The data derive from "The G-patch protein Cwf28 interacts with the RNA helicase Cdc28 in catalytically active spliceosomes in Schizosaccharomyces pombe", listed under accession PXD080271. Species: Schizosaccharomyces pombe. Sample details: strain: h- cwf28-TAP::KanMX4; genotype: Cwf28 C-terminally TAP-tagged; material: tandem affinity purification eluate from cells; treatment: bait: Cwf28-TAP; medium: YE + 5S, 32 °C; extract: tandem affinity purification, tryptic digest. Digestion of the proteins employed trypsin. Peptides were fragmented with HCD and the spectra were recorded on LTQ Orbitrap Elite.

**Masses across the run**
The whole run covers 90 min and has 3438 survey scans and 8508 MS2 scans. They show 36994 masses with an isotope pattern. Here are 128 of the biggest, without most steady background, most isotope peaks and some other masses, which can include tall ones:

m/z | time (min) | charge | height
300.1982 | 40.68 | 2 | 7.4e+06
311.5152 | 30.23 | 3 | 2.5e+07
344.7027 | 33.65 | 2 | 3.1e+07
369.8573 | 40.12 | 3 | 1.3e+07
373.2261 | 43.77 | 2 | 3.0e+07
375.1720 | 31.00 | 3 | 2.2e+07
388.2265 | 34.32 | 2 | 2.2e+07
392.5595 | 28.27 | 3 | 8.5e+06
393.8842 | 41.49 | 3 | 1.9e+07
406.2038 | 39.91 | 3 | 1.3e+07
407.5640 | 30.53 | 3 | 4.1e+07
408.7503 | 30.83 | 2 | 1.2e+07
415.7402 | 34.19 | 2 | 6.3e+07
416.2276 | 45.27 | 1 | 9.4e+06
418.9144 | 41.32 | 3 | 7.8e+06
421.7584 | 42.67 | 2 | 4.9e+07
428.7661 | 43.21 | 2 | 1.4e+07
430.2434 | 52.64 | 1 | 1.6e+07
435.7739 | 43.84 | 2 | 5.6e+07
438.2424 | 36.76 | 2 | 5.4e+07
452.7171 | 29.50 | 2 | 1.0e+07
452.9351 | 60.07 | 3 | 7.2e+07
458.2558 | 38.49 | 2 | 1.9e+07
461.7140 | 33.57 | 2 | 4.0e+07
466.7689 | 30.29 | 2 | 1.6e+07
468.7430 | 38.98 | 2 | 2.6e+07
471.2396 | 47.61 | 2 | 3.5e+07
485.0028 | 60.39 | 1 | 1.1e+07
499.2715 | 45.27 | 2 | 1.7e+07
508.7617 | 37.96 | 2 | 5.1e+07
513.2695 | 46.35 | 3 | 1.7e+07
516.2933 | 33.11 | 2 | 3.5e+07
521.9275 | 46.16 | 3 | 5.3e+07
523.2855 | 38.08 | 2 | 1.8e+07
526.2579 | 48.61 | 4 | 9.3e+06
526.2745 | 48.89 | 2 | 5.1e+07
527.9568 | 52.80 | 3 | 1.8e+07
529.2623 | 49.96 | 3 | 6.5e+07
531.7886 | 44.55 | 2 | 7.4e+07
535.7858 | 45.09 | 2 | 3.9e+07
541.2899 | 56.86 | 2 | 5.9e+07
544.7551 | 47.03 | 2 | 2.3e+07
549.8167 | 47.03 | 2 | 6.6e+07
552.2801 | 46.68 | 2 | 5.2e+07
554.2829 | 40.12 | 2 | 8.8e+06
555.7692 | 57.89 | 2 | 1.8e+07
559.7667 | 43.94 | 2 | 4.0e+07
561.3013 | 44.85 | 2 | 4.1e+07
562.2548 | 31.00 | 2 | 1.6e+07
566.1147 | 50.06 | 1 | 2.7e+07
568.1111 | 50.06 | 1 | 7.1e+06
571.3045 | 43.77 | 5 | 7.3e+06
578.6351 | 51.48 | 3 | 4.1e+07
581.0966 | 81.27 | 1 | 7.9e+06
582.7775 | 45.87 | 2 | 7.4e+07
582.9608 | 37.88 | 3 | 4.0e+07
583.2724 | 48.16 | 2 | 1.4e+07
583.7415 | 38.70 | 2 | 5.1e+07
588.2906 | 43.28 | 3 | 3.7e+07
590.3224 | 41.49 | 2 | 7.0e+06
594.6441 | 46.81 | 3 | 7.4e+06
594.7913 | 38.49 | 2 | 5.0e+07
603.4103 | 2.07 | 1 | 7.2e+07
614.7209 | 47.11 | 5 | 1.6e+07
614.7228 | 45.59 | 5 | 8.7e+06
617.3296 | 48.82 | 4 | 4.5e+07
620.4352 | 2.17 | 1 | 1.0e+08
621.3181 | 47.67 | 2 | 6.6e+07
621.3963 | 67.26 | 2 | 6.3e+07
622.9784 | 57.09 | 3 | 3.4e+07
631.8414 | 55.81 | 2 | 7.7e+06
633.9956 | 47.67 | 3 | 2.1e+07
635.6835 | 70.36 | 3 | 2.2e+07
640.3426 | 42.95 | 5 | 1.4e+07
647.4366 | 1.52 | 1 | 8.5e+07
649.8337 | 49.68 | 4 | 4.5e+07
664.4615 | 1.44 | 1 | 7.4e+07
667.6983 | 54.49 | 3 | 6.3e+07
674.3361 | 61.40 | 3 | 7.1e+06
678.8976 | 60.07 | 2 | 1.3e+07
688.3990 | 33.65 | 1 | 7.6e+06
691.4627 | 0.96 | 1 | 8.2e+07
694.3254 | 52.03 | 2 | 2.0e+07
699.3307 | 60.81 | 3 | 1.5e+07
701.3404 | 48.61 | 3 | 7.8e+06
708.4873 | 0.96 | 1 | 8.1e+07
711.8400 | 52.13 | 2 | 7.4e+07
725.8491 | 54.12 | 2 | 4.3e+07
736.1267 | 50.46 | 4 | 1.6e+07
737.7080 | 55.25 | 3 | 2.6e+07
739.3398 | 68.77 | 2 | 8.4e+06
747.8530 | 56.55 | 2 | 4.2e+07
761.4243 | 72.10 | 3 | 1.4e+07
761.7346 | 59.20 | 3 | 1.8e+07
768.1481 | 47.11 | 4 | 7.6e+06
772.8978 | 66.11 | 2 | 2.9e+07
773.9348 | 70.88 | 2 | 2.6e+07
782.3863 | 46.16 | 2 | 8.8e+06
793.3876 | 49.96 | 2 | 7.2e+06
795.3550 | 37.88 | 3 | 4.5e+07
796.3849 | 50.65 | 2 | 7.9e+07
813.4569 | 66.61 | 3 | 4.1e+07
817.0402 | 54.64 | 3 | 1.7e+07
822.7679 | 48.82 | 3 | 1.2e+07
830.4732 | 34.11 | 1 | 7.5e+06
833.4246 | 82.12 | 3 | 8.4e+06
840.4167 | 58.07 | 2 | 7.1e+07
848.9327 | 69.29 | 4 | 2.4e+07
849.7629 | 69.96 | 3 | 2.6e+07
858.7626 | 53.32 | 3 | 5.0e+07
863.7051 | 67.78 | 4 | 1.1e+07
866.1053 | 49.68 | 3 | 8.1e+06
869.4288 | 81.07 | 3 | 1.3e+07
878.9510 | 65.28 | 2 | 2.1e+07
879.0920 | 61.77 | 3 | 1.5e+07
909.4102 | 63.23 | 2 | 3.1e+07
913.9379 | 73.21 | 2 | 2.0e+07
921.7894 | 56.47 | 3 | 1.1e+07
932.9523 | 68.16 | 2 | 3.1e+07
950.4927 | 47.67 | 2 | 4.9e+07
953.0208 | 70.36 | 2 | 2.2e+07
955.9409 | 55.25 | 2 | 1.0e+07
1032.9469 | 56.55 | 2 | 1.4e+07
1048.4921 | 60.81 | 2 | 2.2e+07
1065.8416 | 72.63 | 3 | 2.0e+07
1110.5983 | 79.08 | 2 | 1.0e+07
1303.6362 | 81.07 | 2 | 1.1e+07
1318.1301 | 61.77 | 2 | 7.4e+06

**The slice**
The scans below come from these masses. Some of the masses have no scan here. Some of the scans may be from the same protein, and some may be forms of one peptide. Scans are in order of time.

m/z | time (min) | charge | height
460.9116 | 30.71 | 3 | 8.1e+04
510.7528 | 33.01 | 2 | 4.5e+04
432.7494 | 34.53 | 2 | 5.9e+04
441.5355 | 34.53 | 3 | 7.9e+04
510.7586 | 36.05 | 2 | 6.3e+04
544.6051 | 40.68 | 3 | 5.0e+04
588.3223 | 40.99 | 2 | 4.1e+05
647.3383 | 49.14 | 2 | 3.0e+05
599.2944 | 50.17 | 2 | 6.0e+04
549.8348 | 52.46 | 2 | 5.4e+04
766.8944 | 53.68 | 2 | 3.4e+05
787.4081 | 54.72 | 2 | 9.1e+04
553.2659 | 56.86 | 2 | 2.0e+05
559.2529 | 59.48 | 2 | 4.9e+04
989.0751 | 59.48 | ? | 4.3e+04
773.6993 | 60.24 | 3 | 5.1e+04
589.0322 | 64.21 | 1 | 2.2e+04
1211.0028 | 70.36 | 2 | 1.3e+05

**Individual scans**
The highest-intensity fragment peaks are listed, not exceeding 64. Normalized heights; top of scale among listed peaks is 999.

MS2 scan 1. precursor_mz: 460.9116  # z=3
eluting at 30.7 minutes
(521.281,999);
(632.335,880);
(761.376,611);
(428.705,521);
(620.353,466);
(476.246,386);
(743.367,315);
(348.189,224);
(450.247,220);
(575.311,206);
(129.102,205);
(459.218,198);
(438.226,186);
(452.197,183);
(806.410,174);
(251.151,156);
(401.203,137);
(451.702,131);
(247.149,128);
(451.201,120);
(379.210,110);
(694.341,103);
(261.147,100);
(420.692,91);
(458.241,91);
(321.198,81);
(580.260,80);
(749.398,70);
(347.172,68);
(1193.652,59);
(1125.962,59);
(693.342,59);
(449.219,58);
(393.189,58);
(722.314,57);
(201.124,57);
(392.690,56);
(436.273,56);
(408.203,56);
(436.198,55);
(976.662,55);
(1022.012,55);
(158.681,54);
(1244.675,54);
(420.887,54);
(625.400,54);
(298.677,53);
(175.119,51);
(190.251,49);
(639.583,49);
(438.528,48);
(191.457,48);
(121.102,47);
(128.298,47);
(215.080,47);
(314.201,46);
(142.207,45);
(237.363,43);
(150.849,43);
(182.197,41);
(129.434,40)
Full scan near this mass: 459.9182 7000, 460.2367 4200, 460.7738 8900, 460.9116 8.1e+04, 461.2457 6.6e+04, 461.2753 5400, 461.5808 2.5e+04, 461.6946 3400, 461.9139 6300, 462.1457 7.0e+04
Candidate sequences: {"IHQAAVEGVQNSK": "99%"}
Fragment annotation:
(521.281,999) [b5];
(632.335,880) [y6];
(761.376,611) [y7];
(428.705,521) [unassigned];
(620.353,466) [b6];
(476.246,386) [y4];
(743.367,315) [y7-H2O];
(348.189,224) [y3];
(450.247,220) [b4];
(575.311,206) [y5];
(129.102,205) [y1-H2O];
(459.218,198) [y4-NH3];
(438.226,186) [unassigned];
(452.197,183) [unassigned];
(806.410,174) [b8];
(251.151,156) [b2];
(401.203,137) [unassigned];
(451.702,131) [unassigned];
(247.149,128) [unassigned];
(451.201,120) [unassigned];
(379.210,110) [b3];
(694.341,103) [unassigned];
(261.147,100) [b5++];
(420.692,91) [unassigned];
(458.241,91) [y4-H2O];
(321.198,81) [unassigned];
(580.260,80) [unassigned];
(749.398,70) [b7];
(347.172,68) [unassigned];
(1193.652,59) [unassigned];
(1125.962,59) [unassigned];
(693.342,59) [unassigned];
(449.219,58) [unassigned];
(393.189,58) [unassigned];
(722.314,57) [unassigned];
(201.124,57) [unassigned];
(392.690,56) [unassigned];
(436.273,56) [unassigned];
(408.203,56) [int(HQAA)];
(436.198,55) [unassigned];
(976.662,55) [unassigned];
(1022.012,55) [unassigned];
(158.681,54) [unassigned];
(1244.675,54) [unassigned];
(420.887,54) [unassigned];
(625.400,54) [unassigned];
(298.677,53) [unassigned];
(175.119,51) [unassigned];
(190.251,49) [unassigned];
(639.583,49) [unassigned];
(438.528,48) [unassigned];
(191.457,48) [unassigned];
(121.102,47) [unassigned];
(128.298,47) [unassigned];
(215.080,47) [unassigned];
(314.201,46) [unassigned];
(142.207,45) [unassigned];
(237.363,43) [unassigned];
(150.849,43) [unassigned];
(182.197,41) [unassigned];
(129.434,40) [unassigned]

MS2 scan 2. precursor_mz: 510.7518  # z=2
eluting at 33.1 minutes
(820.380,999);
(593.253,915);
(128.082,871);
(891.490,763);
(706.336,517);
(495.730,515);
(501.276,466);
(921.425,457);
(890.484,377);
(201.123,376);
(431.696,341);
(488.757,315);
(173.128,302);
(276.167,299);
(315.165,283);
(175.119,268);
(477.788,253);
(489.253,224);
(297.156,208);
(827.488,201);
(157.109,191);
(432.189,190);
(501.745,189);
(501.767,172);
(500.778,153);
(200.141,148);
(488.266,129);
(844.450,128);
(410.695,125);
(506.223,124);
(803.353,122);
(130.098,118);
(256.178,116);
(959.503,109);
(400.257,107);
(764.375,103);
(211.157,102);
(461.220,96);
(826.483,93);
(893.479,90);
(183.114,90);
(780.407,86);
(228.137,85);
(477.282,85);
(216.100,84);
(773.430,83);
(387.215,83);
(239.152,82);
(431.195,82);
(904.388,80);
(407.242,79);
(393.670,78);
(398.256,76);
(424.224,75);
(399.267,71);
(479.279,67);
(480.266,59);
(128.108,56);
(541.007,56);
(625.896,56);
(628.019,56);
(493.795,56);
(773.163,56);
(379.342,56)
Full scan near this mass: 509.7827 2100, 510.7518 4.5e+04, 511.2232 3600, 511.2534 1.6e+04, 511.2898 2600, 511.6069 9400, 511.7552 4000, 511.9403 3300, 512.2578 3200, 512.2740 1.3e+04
Candidate sequences: {"VTNLSDDTR": "99%"}
Fragment annotation:
(820.380,999) [y7];
(593.253,915) [y5];
(128.082,871) [unassigned];
(891.490,763) [unassigned];
(706.336,517) [y6];
(495.730,515) [unassigned];
(501.276,466) [unassigned];
(921.425,457) [y8];
(890.484,377) [unassigned];
(201.123,376) [b2];
(431.696,341) [unassigned];
(488.757,315) [unassigned];
(173.128,302) [a2];
(276.167,299) [y2];
(315.165,283) [b3];
(175.119,268) [y1];
(477.788,253) [unassigned];
(489.253,224) [unassigned];
(297.156,208) [b3-H2O];
(827.488,201) [unassigned];
(157.109,191) [y1-H2O];
(432.189,190) [unassigned];
(501.745,189) [precursor-H2O++];
(501.767,172) [unassigned];
(500.778,153) [unassigned];
(200.141,148) [unassigned];
(488.266,129) [unassigned];
(844.450,128) [unassigned];
(410.695,125) [y7++];
(506.223,124) [y4];
(803.353,122) [y7-NH3];
(130.098,118) [unassigned];
(256.178,116) [unassigned];
(959.503,109) [unassigned];
(400.257,107) [unassigned];
(764.375,103) [unassigned];
(211.157,102) [unassigned];
(461.220,96) [y8++];
(826.483,93) [unassigned];
(893.479,90) [unassigned];
(183.114,90) [b2-H2O];
(780.407,86) [unassigned];
(228.137,85) [unassigned];
(477.282,85) [unassigned];
(216.100,84) [int(TN)];
(773.430,83) [unassigned];
(387.215,83) [unassigned];
(239.152,82) [unassigned];
(431.195,82) [unassigned];
(904.388,80) [unassigned];
(407.242,79) [unassigned];
(393.670,78) [unassigned];
(398.256,76) [unassigned];
(424.224,75) [unassigned];
(399.267,71) [unassigned];
(479.279,67) [unassigned];
(480.266,59) [unassigned];
(128.108,56) [unassigned];
(541.007,56) [unassigned];
(625.896,56) [unassigned];
(628.019,56) [unassigned];
(493.795,56) [unassigned];
(773.163,56) [unassigned];
(379.342,56) [unassigned]

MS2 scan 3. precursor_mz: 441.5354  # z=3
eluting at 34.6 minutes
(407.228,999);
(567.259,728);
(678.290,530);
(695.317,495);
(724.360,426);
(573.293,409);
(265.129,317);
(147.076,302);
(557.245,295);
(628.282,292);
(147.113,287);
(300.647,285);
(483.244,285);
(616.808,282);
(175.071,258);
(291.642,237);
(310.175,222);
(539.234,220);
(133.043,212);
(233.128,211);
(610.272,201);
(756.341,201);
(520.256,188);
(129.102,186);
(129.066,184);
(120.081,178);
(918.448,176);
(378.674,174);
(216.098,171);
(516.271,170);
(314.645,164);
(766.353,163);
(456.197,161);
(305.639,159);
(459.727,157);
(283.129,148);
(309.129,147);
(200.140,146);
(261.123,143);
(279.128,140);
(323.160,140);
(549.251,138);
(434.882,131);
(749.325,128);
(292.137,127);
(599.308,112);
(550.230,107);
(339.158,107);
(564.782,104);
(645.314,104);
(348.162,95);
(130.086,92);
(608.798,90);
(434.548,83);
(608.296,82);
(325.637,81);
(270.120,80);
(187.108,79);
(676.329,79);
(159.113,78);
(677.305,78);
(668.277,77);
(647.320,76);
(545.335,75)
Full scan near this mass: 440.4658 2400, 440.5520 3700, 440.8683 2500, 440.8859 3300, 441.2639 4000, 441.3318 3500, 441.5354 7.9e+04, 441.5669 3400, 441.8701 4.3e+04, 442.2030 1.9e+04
Candidate sequences: {"GNHFTAQC[Carbamidomethyl]PYK": "99%"}
Fragment annotation:
(407.228,999) [y3];
(567.259,728) [y4];
(678.290,530) [y5-NH3];
(695.317,495) [y5];
(724.360,426) [unassigned];
(573.293,409) [unassigned];
(265.129,317) [unassigned];
(147.076,302) [y2-NH3++];
(557.245,295) [b5];
(628.282,292) [b6];
(147.113,287) [y1];
(300.647,285) [unassigned];
(483.244,285) [unassigned];
(616.808,282) [unassigned];
(175.071,258) [unassigned];
(291.642,237) [unassigned];
(310.175,222) [y2];
(539.234,220) [b5-H2O];
(133.043,212) [immonium C(cam)];
(233.128,211) [int(PY-CO)];
(610.272,201) [b6-H2O];
(756.341,201) [b7];
(520.256,188) [unassigned];
(129.102,186) [y1-H2O];
(129.066,184) [unassigned];
(120.081,178) [immonium F];
(918.448,176) [unassigned];
(378.674,174) [b7++];
(216.098,171) [unassigned];
(516.271,170) [unassigned];
(314.645,164) [b6++];
(766.353,163) [y6];
(456.197,161) [b4];
(305.639,159) [b6-H2O++];
(459.727,157) [unassigned];
(283.129,148) [unassigned];
(309.129,147) [b3];
(200.140,146) [unassigned];
(261.123,143) [int(PY)];
(279.128,140) [b5++];
(323.160,140) [unassigned];
(549.251,138) [y4-H2O];
(434.882,131) [unassigned];
(749.325,128) [y6-NH3];
(292.137,127) [unassigned];
(599.308,112) [unassigned];
(550.230,107) [y4-NH3];
(339.158,107) [unassigned];
(564.782,104) [unassigned];
(645.314,104) [unassigned];
(348.162,95) [y5++];
(130.086,92) [y1-NH3];
(608.798,90) [unassigned];
(434.548,83) [unassigned];
(608.296,82) [unassigned];
(325.637,81) [unassigned];
(270.120,80) [b5-H2O++];
(187.108,79) [unassigned];
(676.329,79) [unassigned];
(159.113,78) [unassigned];
(677.305,78) [unassigned];
(668.277,77) [unassigned];
(647.320,76) [unassigned];
(545.335,75) [unassigned]

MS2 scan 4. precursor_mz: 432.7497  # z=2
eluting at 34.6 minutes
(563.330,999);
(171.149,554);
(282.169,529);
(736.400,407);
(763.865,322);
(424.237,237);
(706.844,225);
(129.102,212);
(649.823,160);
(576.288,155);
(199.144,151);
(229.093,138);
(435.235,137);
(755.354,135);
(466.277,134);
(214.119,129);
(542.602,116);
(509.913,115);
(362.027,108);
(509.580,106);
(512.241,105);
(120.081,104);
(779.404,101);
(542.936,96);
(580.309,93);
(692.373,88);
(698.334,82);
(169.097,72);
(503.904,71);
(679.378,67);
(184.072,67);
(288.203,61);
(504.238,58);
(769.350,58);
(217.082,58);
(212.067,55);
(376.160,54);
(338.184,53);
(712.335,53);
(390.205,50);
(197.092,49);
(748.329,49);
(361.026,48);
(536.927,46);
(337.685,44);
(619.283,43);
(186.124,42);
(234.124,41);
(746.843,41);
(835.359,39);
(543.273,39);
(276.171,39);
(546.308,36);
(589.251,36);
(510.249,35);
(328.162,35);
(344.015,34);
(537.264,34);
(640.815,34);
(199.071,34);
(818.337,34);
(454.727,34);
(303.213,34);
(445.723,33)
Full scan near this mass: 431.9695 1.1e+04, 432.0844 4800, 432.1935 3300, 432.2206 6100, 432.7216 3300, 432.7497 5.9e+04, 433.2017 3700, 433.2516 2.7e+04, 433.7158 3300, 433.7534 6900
Candidate sequences: {"KGVYELR": "90%"}
Fragment annotation:
(563.330,999) [unassigned];
(171.149,554) [unassigned];
(282.169,529) [unassigned];
(736.400,407) [y6];
(763.865,322) [unassigned];
(424.237,237) [precursor-NH3++];
(706.844,225) [unassigned];
(129.102,212) [unassigned];
(649.823,160) [unassigned];
(576.288,155) [unassigned];
(199.144,151) [unassigned];
(229.093,138) [unassigned];
(435.235,137) [unassigned];
(755.354,135) [unassigned];
(466.277,134) [unassigned];
(214.119,129) [unassigned];
(542.602,116) [unassigned];
(509.913,115) [unassigned];
(362.027,108) [unassigned];
(509.580,106) [unassigned];
(512.241,105) [unassigned];
(120.081,104) [unassigned];
(779.404,101) [unassigned];
(542.936,96) [unassigned];
(580.309,93) [y4];
(692.373,88) [unassigned];
(698.334,82) [unassigned];
(169.097,72) [b2-NH3];
(503.904,71) [unassigned];
(679.378,67) [y5];
(184.072,67) [unassigned];
(288.203,61) [y2];
(504.238,58) [unassigned];
(769.350,58) [unassigned];
(217.082,58) [unassigned];
(212.067,55) [unassigned];
(376.160,54) [unassigned];
(338.184,53) [unassigned];
(712.335,53) [unassigned];
(390.205,50) [unassigned];
(197.092,49) [unassigned];
(748.329,49) [unassigned];
(361.026,48) [unassigned];
(536.927,46) [unassigned];
(337.685,44) [unassigned];
(619.283,43) [unassigned];
(186.124,42) [b2];
(234.124,41) [unassigned];
(746.843,41) [unassigned];
(835.359,39) [unassigned];
(543.273,39) [unassigned];
(276.171,39) [unassigned];
(546.308,36) [unassigned];
(589.251,36) [unassigned];
(510.249,35) [unassigned];
(328.162,35) [unassigned];
(344.015,34) [unassigned];
(537.264,34) [unassigned];
(640.815,34) [unassigned];
(199.071,34) [unassigned];
(818.337,34) [unassigned];
(454.727,34) [unassigned];
(303.213,34) [unassigned];
(445.723,33) [unassigned]
Likely interfering peptide: VVNNFKDESEPYRK/4 at m/z 431.97, with b2 at 199.144, y2 at 303.213, y3 at 466.277, y4 at 563.330, y5 at 692.373, y6 at 779.404

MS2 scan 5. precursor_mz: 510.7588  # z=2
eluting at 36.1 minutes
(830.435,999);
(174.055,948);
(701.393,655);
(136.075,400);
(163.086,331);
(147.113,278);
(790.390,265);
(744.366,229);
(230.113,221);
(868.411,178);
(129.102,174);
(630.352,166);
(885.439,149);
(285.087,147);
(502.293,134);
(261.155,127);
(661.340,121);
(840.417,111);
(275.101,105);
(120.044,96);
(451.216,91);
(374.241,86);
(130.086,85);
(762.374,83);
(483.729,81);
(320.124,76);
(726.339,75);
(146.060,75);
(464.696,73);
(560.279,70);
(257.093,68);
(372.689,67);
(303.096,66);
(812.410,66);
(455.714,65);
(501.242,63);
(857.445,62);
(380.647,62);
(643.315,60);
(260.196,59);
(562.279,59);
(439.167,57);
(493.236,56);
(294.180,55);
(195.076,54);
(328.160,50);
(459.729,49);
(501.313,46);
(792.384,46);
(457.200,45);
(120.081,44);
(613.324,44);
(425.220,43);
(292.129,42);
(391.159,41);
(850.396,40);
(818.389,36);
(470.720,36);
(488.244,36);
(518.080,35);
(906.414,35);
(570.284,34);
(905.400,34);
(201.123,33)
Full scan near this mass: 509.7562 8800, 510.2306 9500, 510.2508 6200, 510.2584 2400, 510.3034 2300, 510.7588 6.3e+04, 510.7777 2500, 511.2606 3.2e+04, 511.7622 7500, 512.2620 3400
Candidate sequences: {"TQEVHMFK via the M+1 peak": "90%"}
Fragment annotation:
(830.435,999) [unassigned];
(174.055,948) [unassigned];
(701.393,655) [unassigned];
(136.075,400) [unassigned];
(163.086,331) [unassigned];
(147.113,278) [y1];
(790.390,265) [y6];
(744.366,229) [unassigned];
(230.113,221) [b2];
(868.411,178) [unassigned];
(129.102,174) [y1-H2O];
(630.352,166) [unassigned];
(885.439,149) [unassigned];
(285.087,147) [unassigned];
(502.293,134) [unassigned];
(261.155,127) [unassigned];
(661.340,121) [unassigned];
(840.417,111) [unassigned];
(275.101,105) [unassigned];
(120.044,96) [unassigned];
(451.216,91) [y7-NH3++];
(374.241,86) [unassigned];
(130.086,85) [y1-NH3];
(762.374,83) [unassigned];
(483.729,81) [unassigned];
(320.124,76) [unassigned];
(726.339,75) [unassigned];
(146.060,75) [unassigned];
(464.696,73) [unassigned];
(560.279,70) [unassigned];
(257.093,68) [unassigned];
(372.689,67) [unassigned];
(303.096,66) [unassigned];
(812.410,66) [unassigned];
(455.714,65) [unassigned];
(501.242,63) [precursor-H2O++];
(857.445,62) [unassigned];
(380.647,62) [unassigned];
(643.315,60) [unassigned];
(260.196,59) [unassigned];
(562.279,59) [y4];
(439.167,57) [unassigned];
(493.236,56) [unassigned];
(294.180,55) [y2];
(195.076,54) [unassigned];
(328.160,50) [unassigned];
(459.729,49) [y7++];
(501.313,46) [unassigned];
(792.384,46) [unassigned];
(457.200,45) [unassigned];
(120.081,44) [immonium F];
(613.324,44) [unassigned];
(425.220,43) [y3];
(292.129,42) [unassigned];
(391.159,41) [unassigned];
(850.396,40) [unassigned];
(818.389,36) [unassigned];
(470.720,36) [unassigned];
(488.244,36) [unassigned];
(518.080,35) [unassigned];
(906.414,35) [unassigned];
(570.284,34) [unassigned];
(905.400,34) [unassigned];
(201.123,33) [unassigned]

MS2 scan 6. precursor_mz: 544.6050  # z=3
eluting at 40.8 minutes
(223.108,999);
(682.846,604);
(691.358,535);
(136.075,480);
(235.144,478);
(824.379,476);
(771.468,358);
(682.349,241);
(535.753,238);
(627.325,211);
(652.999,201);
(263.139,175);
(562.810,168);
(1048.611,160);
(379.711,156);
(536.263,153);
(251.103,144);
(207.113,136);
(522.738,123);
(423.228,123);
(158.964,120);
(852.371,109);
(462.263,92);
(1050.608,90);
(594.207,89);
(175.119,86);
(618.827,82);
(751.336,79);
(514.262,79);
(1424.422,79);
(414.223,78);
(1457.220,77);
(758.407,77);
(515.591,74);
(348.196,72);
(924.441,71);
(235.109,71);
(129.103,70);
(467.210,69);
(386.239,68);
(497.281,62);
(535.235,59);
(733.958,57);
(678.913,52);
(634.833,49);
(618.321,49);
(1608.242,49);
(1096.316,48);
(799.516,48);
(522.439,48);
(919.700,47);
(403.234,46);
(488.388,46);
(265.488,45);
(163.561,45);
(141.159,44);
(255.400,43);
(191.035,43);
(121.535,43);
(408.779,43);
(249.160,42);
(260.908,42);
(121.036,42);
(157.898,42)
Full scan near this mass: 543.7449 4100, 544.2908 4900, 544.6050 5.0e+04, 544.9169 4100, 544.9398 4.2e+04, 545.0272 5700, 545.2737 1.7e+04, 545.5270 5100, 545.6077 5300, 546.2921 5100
Candidate sequences: {"SYQESEHPIVSSIR": "90%"}
Fragment annotation:
(223.108,999) [a2];
(682.846,604) [y12-NH3++];
(691.358,535) [y12++];
(136.075,480) [immonium Y];
(235.144,478) [unassigned];
(824.379,476) [unassigned];
(771.468,358) [y7];
(682.349,241) [y12-H2O++];
(535.753,238) [unassigned];
(627.325,211) [y11++];
(652.999,201) [unassigned];
(263.139,175) [unassigned];
(562.810,168) [y10++];
(1048.611,160) [unassigned];
(379.711,156) [unassigned];
(536.263,153) [unassigned];
(251.103,144) [b2];
(207.113,136) [unassigned];
(522.738,123) [unassigned];
(423.228,123) [unassigned];
(158.964,120) [unassigned];
(852.371,109) [unassigned];
(462.263,92) [y4];
(1050.608,90) [unassigned];
(594.207,89) [unassigned];
(175.119,86) [y1];
(618.827,82) [y11-NH3++];
(751.336,79) [unassigned];
(514.262,79) [unassigned];
(1424.422,79) [unassigned];
(414.223,78) [unassigned];
(1457.220,77) [unassigned];
(758.407,77) [unassigned];
(515.591,74) [y13+++];
(348.196,72) [unassigned];
(924.441,71) [unassigned];
(235.109,71) [unassigned];
(129.103,70) [unassigned];
(467.210,69) [unassigned];
(386.239,68) [y7++];
(497.281,62) [unassigned];
(535.235,59) [unassigned];
(733.958,57) [unassigned];
(678.913,52) [unassigned];
(634.833,49) [unassigned];
(618.321,49) [y11-H2O++];
(1608.242,49) [unassigned];
(1096.316,48) [unassigned];
(799.516,48) [unassigned];
(522.439,48) [unassigned];
(919.700,47) [unassigned];
(403.234,46) [unassigned];
(488.388,46) [unassigned];
(265.488,45) [unassigned];
(163.561,45) [unassigned];
(141.159,44) [unassigned];
(255.400,43) [unassigned];
(191.035,43) [unassigned];
(121.535,43) [unassigned];
(408.779,43) [unassigned];
(249.160,42) [unassigned];
(260.908,42) [unassigned];
(121.036,42) [unassigned];
(157.898,42) [unassigned]

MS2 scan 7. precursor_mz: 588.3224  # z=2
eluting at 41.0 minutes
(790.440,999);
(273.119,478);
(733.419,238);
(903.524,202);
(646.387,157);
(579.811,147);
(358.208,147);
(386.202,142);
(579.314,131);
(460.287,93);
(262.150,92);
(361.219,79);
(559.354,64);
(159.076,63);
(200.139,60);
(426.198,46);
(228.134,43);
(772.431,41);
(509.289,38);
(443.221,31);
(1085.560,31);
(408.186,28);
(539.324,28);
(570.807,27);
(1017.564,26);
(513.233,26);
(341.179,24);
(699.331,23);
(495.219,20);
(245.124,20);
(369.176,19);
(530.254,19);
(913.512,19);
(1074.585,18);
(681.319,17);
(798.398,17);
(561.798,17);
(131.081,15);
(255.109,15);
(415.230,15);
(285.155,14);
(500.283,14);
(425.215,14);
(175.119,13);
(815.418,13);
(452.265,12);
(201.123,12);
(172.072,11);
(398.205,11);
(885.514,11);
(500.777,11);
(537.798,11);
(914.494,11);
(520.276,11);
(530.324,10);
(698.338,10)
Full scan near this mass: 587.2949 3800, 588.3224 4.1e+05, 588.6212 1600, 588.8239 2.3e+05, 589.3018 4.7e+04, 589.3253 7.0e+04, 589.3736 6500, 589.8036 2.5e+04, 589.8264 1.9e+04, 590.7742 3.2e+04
Candidate sequences: {"TGNLGSSVVVSR": "99%"}
Fragment annotation:
(790.440,999) [y8];
(273.119,478) [b3];
(733.419,238) [y7];
(903.524,202) [y9];
(646.387,157) [y6];
(579.811,147) [precursor-NH3++];
(358.208,147) [y7-H2O++];
(386.202,142) [b4];
(579.314,131) [precursor-H2O++];
(460.287,93) [y4];
(262.150,92) [y2];
(361.219,79) [y3];
(559.354,64) [y5];
(159.076,63) [b2];
(200.139,60) [int(NL-CO)];
(426.198,46) [b5-NH3];
(228.134,43) [int(NL)];
(772.431,41) [y8-H2O];
(509.289,38) [y10++];
(443.221,31) [b5];
(1085.560,31) [unassigned];
(408.186,28) [unassigned];
(539.324,28) [unassigned];
(570.807,27) [unassigned];
(1017.564,26) [y10];
(513.233,26) [b6-NH3];
(341.179,24) [unassigned];
(699.331,23) [b8-NH3];
(495.219,20) [unassigned];
(245.124,20) [a3];
(369.176,19) [b4-NH3];
(530.254,19) [b6];
(913.512,19) [unassigned];
(1074.585,18) [y11];
(681.319,17) [unassigned];
(798.398,17) [b9-NH3];
(561.798,17) [unassigned];
(131.081,15) [a2];
(255.109,15) [b3-H2O];
(415.230,15) [a5];
(285.155,14) [int(GNL)];
(500.283,14) [y10-H2O++];
(425.215,14) [b5-H2O];
(175.119,13) [y1];
(815.418,13) [b9];
(452.265,12) [y9++];
(201.123,12) [unassigned];
(172.072,11) [int(GN)];
(398.205,11) [unassigned];
(885.514,11) [y9-H2O];
(500.777,11) [y10-NH3++];
(537.798,11) [y11++];
(914.494,11) [b10];
(520.276,11) [unassigned];
(530.324,10) [unassigned];
(698.338,10) [b8-H2O]

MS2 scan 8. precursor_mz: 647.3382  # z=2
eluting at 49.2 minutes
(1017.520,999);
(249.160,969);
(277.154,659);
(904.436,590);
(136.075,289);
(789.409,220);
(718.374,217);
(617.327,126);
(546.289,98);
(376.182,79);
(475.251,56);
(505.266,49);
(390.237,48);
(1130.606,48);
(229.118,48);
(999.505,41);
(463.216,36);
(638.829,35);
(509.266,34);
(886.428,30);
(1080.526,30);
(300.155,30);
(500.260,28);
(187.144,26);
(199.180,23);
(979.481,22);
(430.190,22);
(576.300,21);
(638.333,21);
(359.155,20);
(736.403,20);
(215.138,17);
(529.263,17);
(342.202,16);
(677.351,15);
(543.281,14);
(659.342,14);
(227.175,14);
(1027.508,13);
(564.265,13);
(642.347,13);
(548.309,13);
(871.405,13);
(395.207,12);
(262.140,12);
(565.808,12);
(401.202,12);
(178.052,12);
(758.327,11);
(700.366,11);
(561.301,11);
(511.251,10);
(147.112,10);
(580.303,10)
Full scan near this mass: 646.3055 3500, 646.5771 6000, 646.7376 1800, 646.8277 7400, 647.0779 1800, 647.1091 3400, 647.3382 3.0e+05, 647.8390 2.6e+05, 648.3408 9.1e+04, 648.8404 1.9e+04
Candidate sequences: {"YIIDATAAVNDK": "99%"}
Fragment annotation:
(1017.520,999) [y10];
(249.160,969) [a2];
(277.154,659) [b2];
(904.436,590) [y9];
(136.075,289) [immonium Y];
(789.409,220) [y8];
(718.374,217) [y7];
(617.327,126) [y6];
(546.289,98) [y5];
(376.182,79) [y3];
(475.251,56) [y4];
(505.266,49) [b4];
(390.237,48) [b3];
(1130.606,48) [y11];
(229.118,48) [int(ID)];
(999.505,41) [y10-H2O];
(463.216,36) [unassigned];
(638.829,35) [precursor-NH3++];
(509.266,34) [y10++];
(886.428,30) [y9-H2O];
(1080.526,30) [unassigned];
(300.155,30) [int(IDA)];
(500.260,28) [y10-H2O++];
(187.144,26) [unassigned];
(199.180,23) [int(II-CO)];
(979.481,22) [unassigned];
(430.190,22) [unassigned];
(576.300,21) [b5];
(638.333,21) [precursor-H2O++];
(359.155,20) [y3-NH3];
(736.403,20) [unassigned];
(215.138,17) [unassigned];
(529.263,17) [y5-NH3];
(342.202,16) [int(IID)];
(677.351,15) [b6];
(543.281,14) [unassigned];
(659.342,14) [b6-H2O];
(227.175,14) [int(II)];
(1027.508,13) [unassigned];
(564.265,13) [unassigned];
(642.347,13) [unassigned];
(548.309,13) [a5];
(871.405,13) [unassigned];
(395.207,12) [y8++];
(262.140,12) [y2];
(565.808,12) [y11++];
(401.202,12) [int(IDAT)];
(178.052,12) [unassigned];
(758.327,11) [unassigned];
(700.366,11) [y7-H2O];
(561.301,11) [unassigned];
(511.251,10) [unassigned];
(147.112,10) [y1];
(580.303,10) [unassigned]

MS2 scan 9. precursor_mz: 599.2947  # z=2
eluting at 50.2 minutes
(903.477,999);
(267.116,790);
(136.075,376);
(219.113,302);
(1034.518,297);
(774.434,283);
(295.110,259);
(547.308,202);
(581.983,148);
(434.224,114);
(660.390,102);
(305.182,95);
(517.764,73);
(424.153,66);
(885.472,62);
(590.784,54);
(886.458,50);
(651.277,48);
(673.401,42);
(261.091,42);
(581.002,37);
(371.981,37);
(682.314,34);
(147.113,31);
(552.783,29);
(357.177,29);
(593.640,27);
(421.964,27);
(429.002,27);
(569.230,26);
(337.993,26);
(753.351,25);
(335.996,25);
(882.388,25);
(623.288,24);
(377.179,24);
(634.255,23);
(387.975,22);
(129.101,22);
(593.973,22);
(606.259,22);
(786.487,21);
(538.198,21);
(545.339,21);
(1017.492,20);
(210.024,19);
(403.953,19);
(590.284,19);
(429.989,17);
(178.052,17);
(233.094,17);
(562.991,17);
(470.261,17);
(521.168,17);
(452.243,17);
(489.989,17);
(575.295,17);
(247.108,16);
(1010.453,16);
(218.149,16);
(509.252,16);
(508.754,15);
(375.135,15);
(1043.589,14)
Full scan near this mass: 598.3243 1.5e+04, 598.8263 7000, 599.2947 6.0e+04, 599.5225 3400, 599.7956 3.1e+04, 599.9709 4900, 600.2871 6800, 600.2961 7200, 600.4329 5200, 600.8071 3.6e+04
Candidate sequences: {"YMENLIESAK": "99%"}
Fragment annotation:
(903.477,999) [y8];
(267.116,790) [a2];
(136.075,376) [immonium Y];
(219.113,302) [unassigned];
(1034.518,297) [y9];
(774.434,283) [y7];
(295.110,259) [b2];
(547.308,202) [y5];
(581.983,148) [unassigned];
(434.224,114) [y4];
(660.390,102) [y6];
(305.182,95) [y3];
(517.764,73) [y9++];
(424.153,66) [b3];
(885.472,62) [y8-H2O];
(590.784,54) [precursor-NH3++];
(886.458,50) [y8-NH3];
(651.277,48) [b5];
(673.401,42) [unassigned];
(261.091,42) [int(ME)];
(581.002,37) [unassigned];
(371.981,37) [unassigned];
(682.314,34) [unassigned];
(147.113,31) [y1];
(552.783,29) [unassigned];
(357.177,29) [int(ENL)];
(593.640,27) [unassigned];
(421.964,27) [unassigned];
(429.002,27) [unassigned];
(569.230,26) [unassigned];
(337.993,26) [unassigned];
(753.351,25) [unassigned];
(335.996,25) [unassigned];
(882.388,25) [unassigned];
(623.288,24) [a5];
(377.179,24) [unassigned];
(634.255,23) [b5-NH3];
(387.975,22) [unassigned];
(129.101,22) [y1-H2O];
(593.973,22) [unassigned];
(606.259,22) [unassigned];
(786.487,21) [unassigned];
(538.198,21) [b4];
(545.339,21) [unassigned];
(1017.492,20) [y9-NH3];
(210.024,19) [unassigned];
(403.953,19) [unassigned];
(590.284,19) [precursor-H2O++];
(429.989,17) [unassigned];
(178.052,17) [unassigned];
(233.094,17) [int(ME-CO)];
(562.991,17) [unassigned];
(470.261,17) [int(ENLI)];
(521.168,17) [b4-NH3];
(452.243,17) [y8++];
(489.989,17) [unassigned];
(575.295,17) [unassigned];
(247.108,16) [unassigned];
(1010.453,16) [unassigned];
(218.149,16) [y2];
(509.252,16) [y9-NH3++];
(508.754,15) [y9-H2O++];
(375.135,15) [int(MEN)];
(1043.589,14) [unassigned]

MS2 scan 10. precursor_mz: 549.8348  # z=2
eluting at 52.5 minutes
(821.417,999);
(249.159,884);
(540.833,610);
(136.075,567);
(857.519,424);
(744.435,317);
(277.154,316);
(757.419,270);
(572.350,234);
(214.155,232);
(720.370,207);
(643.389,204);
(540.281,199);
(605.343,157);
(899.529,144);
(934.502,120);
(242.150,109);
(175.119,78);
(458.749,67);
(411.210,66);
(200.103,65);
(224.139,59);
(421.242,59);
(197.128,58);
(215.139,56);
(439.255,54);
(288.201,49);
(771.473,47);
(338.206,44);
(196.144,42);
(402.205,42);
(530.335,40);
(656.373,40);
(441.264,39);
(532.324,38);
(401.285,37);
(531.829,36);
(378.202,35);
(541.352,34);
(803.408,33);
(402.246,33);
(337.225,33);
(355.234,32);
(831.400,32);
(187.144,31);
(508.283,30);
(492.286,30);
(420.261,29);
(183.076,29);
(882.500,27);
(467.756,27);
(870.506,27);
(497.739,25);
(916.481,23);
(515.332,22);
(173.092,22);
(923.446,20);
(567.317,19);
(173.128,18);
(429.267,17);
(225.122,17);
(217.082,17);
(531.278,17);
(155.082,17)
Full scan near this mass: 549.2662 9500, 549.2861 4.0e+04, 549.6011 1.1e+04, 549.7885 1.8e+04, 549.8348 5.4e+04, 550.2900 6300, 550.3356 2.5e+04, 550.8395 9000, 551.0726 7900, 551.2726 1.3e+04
Candidate sequences: {"QILTAGLNIR": "99%"}
Fragment annotation:
(821.417,999) [unassigned];
(249.159,884) [unassigned];
(540.833,610) [precursor-H2O++];
(136.075,567) [unassigned];
(857.519,424) [y8];
(744.435,317) [y7];
(277.154,316) [unassigned];
(757.419,270) [unassigned];
(572.350,234) [y5];
(214.155,232) [a2];
(720.370,207) [unassigned];
(643.389,204) [y6];
(540.281,199) [unassigned];
(605.343,157) [unassigned];
(899.529,144) [unassigned];
(934.502,120) [unassigned];
(242.150,109) [b2];
(175.119,78) [y1];
(458.749,67) [unassigned];
(411.210,66) [unassigned];
(200.103,65) [unassigned];
(224.139,59) [b2-H2O];
(421.242,59) [unassigned];
(197.128,58) [unassigned];
(215.139,56) [unassigned];
(439.255,54) [b4-NH3];
(288.201,49) [y2];
(771.473,47) [unassigned];
(338.206,44) [b3-NH3];
(196.144,42) [unassigned];
(402.205,42) [unassigned];
(530.335,40) [unassigned];
(656.373,40) [unassigned];
(441.264,39) [unassigned];
(532.324,38) [unassigned];
(401.285,37) [unassigned];
(531.829,36) [unassigned];
(378.202,35) [unassigned];
(541.352,34) [unassigned];
(803.408,33) [unassigned];
(402.246,33) [y3];
(337.225,33) [b3-H2O];
(355.234,32) [b3];
(831.400,32) [unassigned];
(187.144,31) [unassigned];
(508.283,30) [unassigned];
(492.286,30) [unassigned];
(420.261,29) [y8-H2O++];
(183.076,29) [unassigned];
(882.500,27) [unassigned];
(467.756,27) [unassigned];
(870.506,27) [unassigned];
(497.739,25) [unassigned];
(916.481,23) [unassigned];
(515.332,22) [y4];
(173.092,22) [unassigned];
(923.446,20) [unassigned];
(567.317,19) [b6-NH3];
(173.128,18) [unassigned];
(429.267,17) [y8++];
(225.122,17) [b2-NH3];
(217.082,17) [unassigned];
(531.278,17) [unassigned];
(155.082,17) [unassigned]

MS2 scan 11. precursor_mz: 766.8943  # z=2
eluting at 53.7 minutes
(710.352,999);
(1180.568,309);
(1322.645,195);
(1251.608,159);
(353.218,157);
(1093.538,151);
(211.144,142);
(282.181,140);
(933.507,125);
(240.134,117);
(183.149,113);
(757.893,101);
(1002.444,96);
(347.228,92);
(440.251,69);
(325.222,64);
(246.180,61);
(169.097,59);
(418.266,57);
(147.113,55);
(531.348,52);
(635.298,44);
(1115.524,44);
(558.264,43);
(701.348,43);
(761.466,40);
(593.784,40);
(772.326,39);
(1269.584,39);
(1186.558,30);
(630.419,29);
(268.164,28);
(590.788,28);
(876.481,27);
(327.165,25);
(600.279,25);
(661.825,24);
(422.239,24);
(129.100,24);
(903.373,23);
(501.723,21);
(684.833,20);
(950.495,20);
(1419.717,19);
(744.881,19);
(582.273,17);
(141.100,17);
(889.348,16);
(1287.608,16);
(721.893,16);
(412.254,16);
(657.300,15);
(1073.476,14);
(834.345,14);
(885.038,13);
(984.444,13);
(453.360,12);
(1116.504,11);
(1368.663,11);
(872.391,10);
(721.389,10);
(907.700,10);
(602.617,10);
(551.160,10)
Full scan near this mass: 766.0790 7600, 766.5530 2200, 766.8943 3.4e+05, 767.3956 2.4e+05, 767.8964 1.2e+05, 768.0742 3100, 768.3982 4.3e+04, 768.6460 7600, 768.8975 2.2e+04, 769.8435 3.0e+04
Candidate sequences: {"LPAASC[Carbamidomethyl]GDMVLATVK": "99%"}
Fragment annotation:
(710.352,999) [y14++];
(1180.568,309) [y11];
(1322.645,195) [y13];
(1251.608,159) [y12];
(353.218,157) [b4];
(1093.538,151) [y10];
(211.144,142) [b2];
(282.181,140) [b3];
(933.507,125) [y9];
(240.134,117) [int(PAA)];
(183.149,113) [a2];
(757.893,101) [precursor-H2O++];
(1002.444,96) [b10];
(347.228,92) [y3];
(440.251,69) [b5];
(325.222,64) [a4];
(246.180,61) [y2];
(169.097,59) [int(PA)];
(418.266,57) [y4];
(147.113,55) [y1];
(531.348,52) [y5];
(635.298,44) [unassigned];
(1115.524,44) [b11];
(558.264,43) [unassigned];
(701.348,43) [y14-H2O++];
(761.466,40) [unassigned];
(593.784,40) [unassigned];
(772.326,39) [b8];
(1269.584,39) [b13-H2O];
(1186.558,30) [b12];
(630.419,29) [y6];
(268.164,28) [unassigned];
(590.788,28) [y11++];
(876.481,27) [y8];
(327.165,25) [int(PAAS)];
(600.279,25) [b6];
(661.825,24) [y13++];
(422.239,24) [b5-H2O];
(129.100,24) [unassigned];
(903.373,23) [b9];
(501.723,21) [unassigned];
(684.833,20) [unassigned];
(950.495,20) [unassigned];
(1419.717,19) [unassigned];
(744.881,19) [unassigned];
(582.273,17) [b6-H2O];
(141.100,17) [unassigned];
(889.348,16) [unassigned];
(1287.608,16) [b13];
(721.893,16) [unassigned];
(412.254,16) [a5];
(657.300,15) [b7];
(1073.476,14) [unassigned];
(834.345,14) [unassigned];
(885.038,13) [unassigned];
(984.444,13) [unassigned];
(453.360,12) [unassigned];
(1116.504,11) [unassigned];
(1368.663,11) [b14-H2O];
(872.391,10) [unassigned];
(721.389,10) [unassigned];
(907.700,10) [unassigned];
(602.617,10) [unassigned];
(551.160,10) [unassigned]

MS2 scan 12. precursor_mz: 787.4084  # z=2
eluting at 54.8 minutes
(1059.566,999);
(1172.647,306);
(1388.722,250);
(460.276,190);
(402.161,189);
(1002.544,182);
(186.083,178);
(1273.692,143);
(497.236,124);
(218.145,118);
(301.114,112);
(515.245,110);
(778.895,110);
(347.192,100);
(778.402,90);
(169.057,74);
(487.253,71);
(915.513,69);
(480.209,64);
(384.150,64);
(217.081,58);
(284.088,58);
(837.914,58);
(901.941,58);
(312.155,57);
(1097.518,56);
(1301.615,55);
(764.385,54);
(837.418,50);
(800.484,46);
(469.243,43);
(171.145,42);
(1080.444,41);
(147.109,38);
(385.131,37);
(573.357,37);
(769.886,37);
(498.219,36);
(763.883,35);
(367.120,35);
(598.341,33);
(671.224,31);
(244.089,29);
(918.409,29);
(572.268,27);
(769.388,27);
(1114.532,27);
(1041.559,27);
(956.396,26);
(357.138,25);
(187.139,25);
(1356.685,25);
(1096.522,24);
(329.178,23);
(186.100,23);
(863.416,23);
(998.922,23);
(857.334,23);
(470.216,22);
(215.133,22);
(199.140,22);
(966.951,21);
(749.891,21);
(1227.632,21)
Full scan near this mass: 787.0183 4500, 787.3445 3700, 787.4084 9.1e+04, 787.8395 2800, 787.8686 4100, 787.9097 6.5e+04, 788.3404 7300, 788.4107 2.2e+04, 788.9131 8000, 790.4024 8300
Candidate sequences: {"GQDTLGSDNLILEAK": "99%"}
Fragment annotation:
(1059.566,999) [y10];
(1172.647,306) [y11];
(1388.722,250) [y13];
(460.276,190) [y4];
(402.161,189) [b4];
(1002.544,182) [y9];
(186.083,178) [unassigned];
(1273.692,143) [y12];
(497.236,124) [b5-H2O];
(218.145,118) [unassigned];
(301.114,112) [b3];
(515.245,110) [b5];
(778.895,110) [precursor-NH3++];
(347.192,100) [y3];
(778.402,90) [precursor-H2O++];
(169.057,74) [unassigned];
(487.253,71) [a5];
(915.513,69) [y8];
(480.209,64) [unassigned];
(384.150,64) [b4-H2O];
(217.081,58) [int(DT)];
(284.088,58) [b3-NH3];
(837.914,58) [unassigned];
(901.941,58) [unassigned];
(312.155,57) [unassigned];
(1097.518,56) [b11-NH3];
(1301.615,55) [unassigned];
(764.385,54) [unassigned];
(837.418,50) [unassigned];
(800.484,46) [y7];
(469.243,43) [unassigned];
(171.145,42) [unassigned];
(1080.444,41) [unassigned];
(147.109,38) [unassigned];
(385.131,37) [b4-NH3];
(573.357,37) [y5];
(769.886,37) [unassigned];
(498.219,36) [b5-NH3];
(763.883,35) [unassigned];
(367.120,35) [unassigned];
(598.341,33) [unassigned];
(671.224,31) [unassigned];
(244.089,29) [unassigned];
(918.409,29) [unassigned];
(572.268,27) [b6];
(769.388,27) [unassigned];
(1114.532,27) [b11];
(1041.559,27) [y10-H2O];
(956.396,26) [unassigned];
(357.138,25) [unassigned];
(187.139,25) [unassigned];
(1356.685,25) [unassigned];
(1096.522,24) [b11-H2O];
(329.178,23) [y3-H2O];
(186.100,23) [unassigned];
(863.416,23) [unassigned];
(998.922,23) [unassigned];
(857.334,23) [unassigned];
(470.216,22) [unassigned];
(215.133,22) [unassigned];
(199.140,22) [unassigned];
(966.951,21) [unassigned];
(749.891,21) [y14-H2O++];
(1227.632,21) [b12]

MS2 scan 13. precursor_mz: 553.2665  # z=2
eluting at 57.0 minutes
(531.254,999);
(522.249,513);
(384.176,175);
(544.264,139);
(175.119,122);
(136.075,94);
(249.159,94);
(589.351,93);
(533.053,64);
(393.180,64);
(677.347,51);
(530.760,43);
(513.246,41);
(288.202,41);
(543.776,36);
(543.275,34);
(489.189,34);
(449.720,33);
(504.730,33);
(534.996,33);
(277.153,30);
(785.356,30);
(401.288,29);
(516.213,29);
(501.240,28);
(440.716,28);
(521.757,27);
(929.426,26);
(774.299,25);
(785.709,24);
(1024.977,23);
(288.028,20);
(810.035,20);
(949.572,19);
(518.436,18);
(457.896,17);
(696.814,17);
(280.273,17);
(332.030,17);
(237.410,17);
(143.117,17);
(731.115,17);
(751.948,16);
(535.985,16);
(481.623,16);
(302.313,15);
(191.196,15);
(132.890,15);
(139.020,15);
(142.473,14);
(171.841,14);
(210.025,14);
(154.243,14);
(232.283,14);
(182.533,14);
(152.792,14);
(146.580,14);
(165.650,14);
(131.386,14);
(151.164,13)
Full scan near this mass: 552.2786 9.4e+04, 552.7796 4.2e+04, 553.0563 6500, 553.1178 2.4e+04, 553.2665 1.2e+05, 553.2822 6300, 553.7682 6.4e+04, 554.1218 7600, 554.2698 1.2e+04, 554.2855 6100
Candidate sequences: unknown

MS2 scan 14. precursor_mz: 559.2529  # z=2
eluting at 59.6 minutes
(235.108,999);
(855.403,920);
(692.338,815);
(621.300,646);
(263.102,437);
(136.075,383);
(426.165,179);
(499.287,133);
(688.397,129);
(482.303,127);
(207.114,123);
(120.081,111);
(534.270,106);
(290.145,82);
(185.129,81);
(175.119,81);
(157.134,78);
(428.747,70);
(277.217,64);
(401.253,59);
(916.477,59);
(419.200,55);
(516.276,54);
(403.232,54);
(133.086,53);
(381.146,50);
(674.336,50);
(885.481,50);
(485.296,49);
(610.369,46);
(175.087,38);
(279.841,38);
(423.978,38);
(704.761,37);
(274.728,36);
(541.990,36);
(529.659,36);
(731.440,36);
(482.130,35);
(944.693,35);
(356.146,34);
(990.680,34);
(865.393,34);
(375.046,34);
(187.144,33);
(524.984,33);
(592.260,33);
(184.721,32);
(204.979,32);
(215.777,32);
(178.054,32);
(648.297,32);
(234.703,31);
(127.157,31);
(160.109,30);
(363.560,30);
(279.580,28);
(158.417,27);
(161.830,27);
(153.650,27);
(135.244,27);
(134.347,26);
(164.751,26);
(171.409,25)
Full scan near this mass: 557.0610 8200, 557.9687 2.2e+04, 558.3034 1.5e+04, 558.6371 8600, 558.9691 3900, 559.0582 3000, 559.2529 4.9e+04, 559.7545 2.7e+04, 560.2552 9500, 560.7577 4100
Candidate sequences: {"DFYASMLDR": "99%"}
Fragment annotation:
(235.108,999) [a2];
(855.403,920) [y7];
(692.338,815) [y6];
(621.300,646) [y5];
(263.102,437) [b2];
(136.075,383) [immonium Y];
(426.165,179) [b3];
(499.287,133) [unassigned];
(688.397,129) [unassigned];
(482.303,127) [unassigned];
(207.114,123) [unassigned];
(120.081,111) [immonium F];
(534.270,106) [y4];
(290.145,82) [y2];
(185.129,81) [unassigned];
(175.119,81) [y1];
(157.134,78) [unassigned];
(428.747,70) [unassigned];
(277.217,64) [unassigned];
(401.253,59) [unassigned];
(916.477,59) [unassigned];
(419.200,55) [y7-H2O++];
(516.276,54) [unassigned];
(403.232,54) [y3];
(133.086,53) [unassigned];
(381.146,50) [unassigned];
(674.336,50) [unassigned];
(885.481,50) [unassigned];
(485.296,49) [unassigned];
(610.369,46) [unassigned];
(175.087,38) [unassigned];
(279.841,38) [unassigned];
(423.978,38) [unassigned];
(704.761,37) [unassigned];
(274.728,36) [unassigned];
(541.990,36) [unassigned];
(529.659,36) [unassigned];
(731.440,36) [unassigned];
(482.130,35) [unassigned];
(944.693,35) [unassigned];
(356.146,34) [unassigned];
(990.680,34) [unassigned];
(865.393,34) [unassigned];
(375.046,34) [unassigned];
(187.144,33) [unassigned];
(524.984,33) [unassigned];
(592.260,33) [unassigned];
(184.721,32) [unassigned];
(204.979,32) [unassigned];
(215.777,32) [unassigned];
(178.054,32) [unassigned];
(648.297,32) [unassigned];
(234.703,31) [unassigned];
(127.157,31) [unassigned];
(160.109,30) [unassigned];
(363.560,30) [unassigned];
(279.580,28) [unassigned];
(158.417,27) [unassigned];
(161.830,27) [unassigned];
(153.650,27) [unassigned];
(135.244,27) [unassigned];
(134.347,26) [unassigned];
(164.751,26) [unassigned];
(171.409,25) [unassigned]

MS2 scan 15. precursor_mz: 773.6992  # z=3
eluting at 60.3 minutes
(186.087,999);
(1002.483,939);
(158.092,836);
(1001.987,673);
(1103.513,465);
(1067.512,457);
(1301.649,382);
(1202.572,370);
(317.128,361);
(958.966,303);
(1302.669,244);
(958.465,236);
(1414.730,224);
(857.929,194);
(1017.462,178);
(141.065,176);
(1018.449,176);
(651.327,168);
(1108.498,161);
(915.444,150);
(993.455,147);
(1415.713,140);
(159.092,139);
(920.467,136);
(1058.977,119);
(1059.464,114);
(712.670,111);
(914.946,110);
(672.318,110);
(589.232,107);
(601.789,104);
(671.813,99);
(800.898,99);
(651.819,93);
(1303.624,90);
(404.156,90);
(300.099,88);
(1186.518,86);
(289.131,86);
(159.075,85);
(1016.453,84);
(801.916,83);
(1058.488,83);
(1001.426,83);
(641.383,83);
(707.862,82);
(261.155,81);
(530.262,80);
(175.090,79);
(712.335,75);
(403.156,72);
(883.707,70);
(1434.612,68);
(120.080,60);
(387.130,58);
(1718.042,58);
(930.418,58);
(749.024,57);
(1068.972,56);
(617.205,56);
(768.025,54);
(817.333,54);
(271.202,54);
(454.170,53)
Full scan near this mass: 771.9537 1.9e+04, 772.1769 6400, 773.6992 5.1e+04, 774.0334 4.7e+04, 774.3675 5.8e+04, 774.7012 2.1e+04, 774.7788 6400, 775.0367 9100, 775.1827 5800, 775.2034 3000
Candidate sequences: {"NAMSSNNWIVVSNEFDHLNK": "99%"}
Fragment annotation:
(186.087,999) [b2];
(1002.483,939) [y17++ M+1];
(158.092,836) [a2];
(1001.987,673) [y17++];
(1103.513,465) [y9];
(1067.512,457) [y18++];
(1301.649,382) [y11];
(1202.572,370) [y10];
(317.128,361) [b3];
(958.966,303) [y16++ M+1];
(1302.669,244) [unassigned];
(958.465,236) [y16++];
(1414.730,224) [y12];
(857.929,194) [y14++];
(1017.462,178) [unassigned];
(141.065,176) [unassigned];
(1018.449,176) [b9];
(651.327,168) [y11++];
(1108.498,161) [unassigned];
(915.444,150) [y15++ M+1];
(993.455,147) [y17-NH3++];
(1415.713,140) [unassigned];
(159.092,139) [immonium W];
(920.467,136) [unassigned];
(1058.977,119) [y18-NH3++];
(1059.464,114) [unassigned];
(712.670,111) [unassigned];
(914.946,110) [y15++];
(672.318,110) [unassigned];
(589.232,107) [unassigned];
(601.789,104) [y10++];
(671.813,99) [unassigned];
(800.898,99) [y13++];
(651.819,93) [unassigned];
(1303.624,90) [b12];
(404.156,90) [b4];
(300.099,88) [b3-NH3];
(1186.518,86) [unassigned];
(289.131,86) [a3];
(159.075,85) [unassigned];
(1016.453,84) [unassigned];
(801.916,83) [unassigned];
(1058.488,83) [y18-H2O++];
(1001.426,83) [b9-NH3];
(641.383,83) [unassigned];
(707.862,82) [y12++];
(261.155,81) [y2];
(530.262,80) [unassigned];
(175.090,79) [unassigned];
(712.335,75) [unassigned];
(403.156,72) [int(SSNN)];
(883.707,70) [unassigned];
(1434.612,68) [unassigned];
(120.080,60) [immonium F];
(387.130,58) [b4-NH3];
(1718.042,58) [unassigned];
(930.418,58) [unassigned];
(749.024,57) [unassigned];
(1068.972,56) [unassigned];
(617.205,56) [unassigned];
(768.025,54) [precursor-NH3+++];
(817.333,54) [unassigned];
(271.202,54) [unassigned];
(454.170,53) [unassigned]

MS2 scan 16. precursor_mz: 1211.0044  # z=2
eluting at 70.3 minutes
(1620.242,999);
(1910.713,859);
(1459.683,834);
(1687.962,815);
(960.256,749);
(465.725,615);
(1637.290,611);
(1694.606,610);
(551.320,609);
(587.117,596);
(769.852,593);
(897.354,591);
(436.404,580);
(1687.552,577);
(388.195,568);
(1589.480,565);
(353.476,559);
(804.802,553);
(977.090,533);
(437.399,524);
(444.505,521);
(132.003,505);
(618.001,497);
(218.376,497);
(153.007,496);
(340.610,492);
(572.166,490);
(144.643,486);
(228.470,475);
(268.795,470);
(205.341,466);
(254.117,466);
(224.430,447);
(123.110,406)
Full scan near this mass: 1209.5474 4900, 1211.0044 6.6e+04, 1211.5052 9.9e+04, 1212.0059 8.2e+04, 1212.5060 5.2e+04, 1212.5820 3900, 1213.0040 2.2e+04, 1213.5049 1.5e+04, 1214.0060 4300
Candidate sequences: no peptide assigned

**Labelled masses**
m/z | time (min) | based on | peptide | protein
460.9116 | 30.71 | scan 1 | IHQAAVEGVQNSK | SPAC29A4.06c
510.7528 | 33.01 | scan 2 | VTNLSDDTR | tif35
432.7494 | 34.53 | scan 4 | KGVYELR | rpl22
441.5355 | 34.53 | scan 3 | GNHFTAQC[Carbamidomethyl]PYK | tif35
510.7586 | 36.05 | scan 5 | TQEVHMFK via the M+1 peak | tim44
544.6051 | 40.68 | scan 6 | SYQESEHPIVSSIR | tim44
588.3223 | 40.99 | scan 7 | TGNLGSSVVVSR | rpl22
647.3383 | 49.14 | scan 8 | YIIDATAAVNDK | rpl22
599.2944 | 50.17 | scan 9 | YMENLIESAK | SPAC29A4.06c
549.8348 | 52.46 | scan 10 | QILTAGLNIR | SPAC29A4.06c
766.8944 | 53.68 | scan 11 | LPAASC[Carbamidomethyl]GDMVLATVK | rpl2301
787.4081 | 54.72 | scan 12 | GQDTLGSDNLILEAK | SPAC29A4.06c
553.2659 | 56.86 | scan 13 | no label | -
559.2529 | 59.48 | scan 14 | DFYASMLDR | SPAC29A4.06c
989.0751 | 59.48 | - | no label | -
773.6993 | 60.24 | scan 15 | NAMSSNNWIVVSNEFDHLNK | nip1
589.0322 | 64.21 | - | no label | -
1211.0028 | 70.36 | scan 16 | no label | -

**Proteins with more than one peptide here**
- Scans 1, 9, 10, 12 and 14: 5 peptides of Nuclear speckle splicing regulatory protein 1 homolog (SPAC29A4.06c, O14009). These scans cover residues 98-107, 172-180, 184-196, 208-222 and 241-250 of its 355 residues.
- Scans 2 and 3: 2 peptides of Eukaryotic translation initiation factor 3 subunit G (tif35, P78795). These scans cover residues 136-146 and 206-214 of its 282 residues.
- Scans 4, 7 and 8: 3 peptides of Large ribosomal subunit protein eL22 (rpl22, Q09668). These scans cover residues 12-23, 44-55 and 98-104 of its 117 residues.
- Scans 5 and 6: 2 peptides of Mitochondrial import inner membrane translocase subunit tim44 (tim44, O60084). These scans cover residues 234-247 and 367-374 of its 427 residues.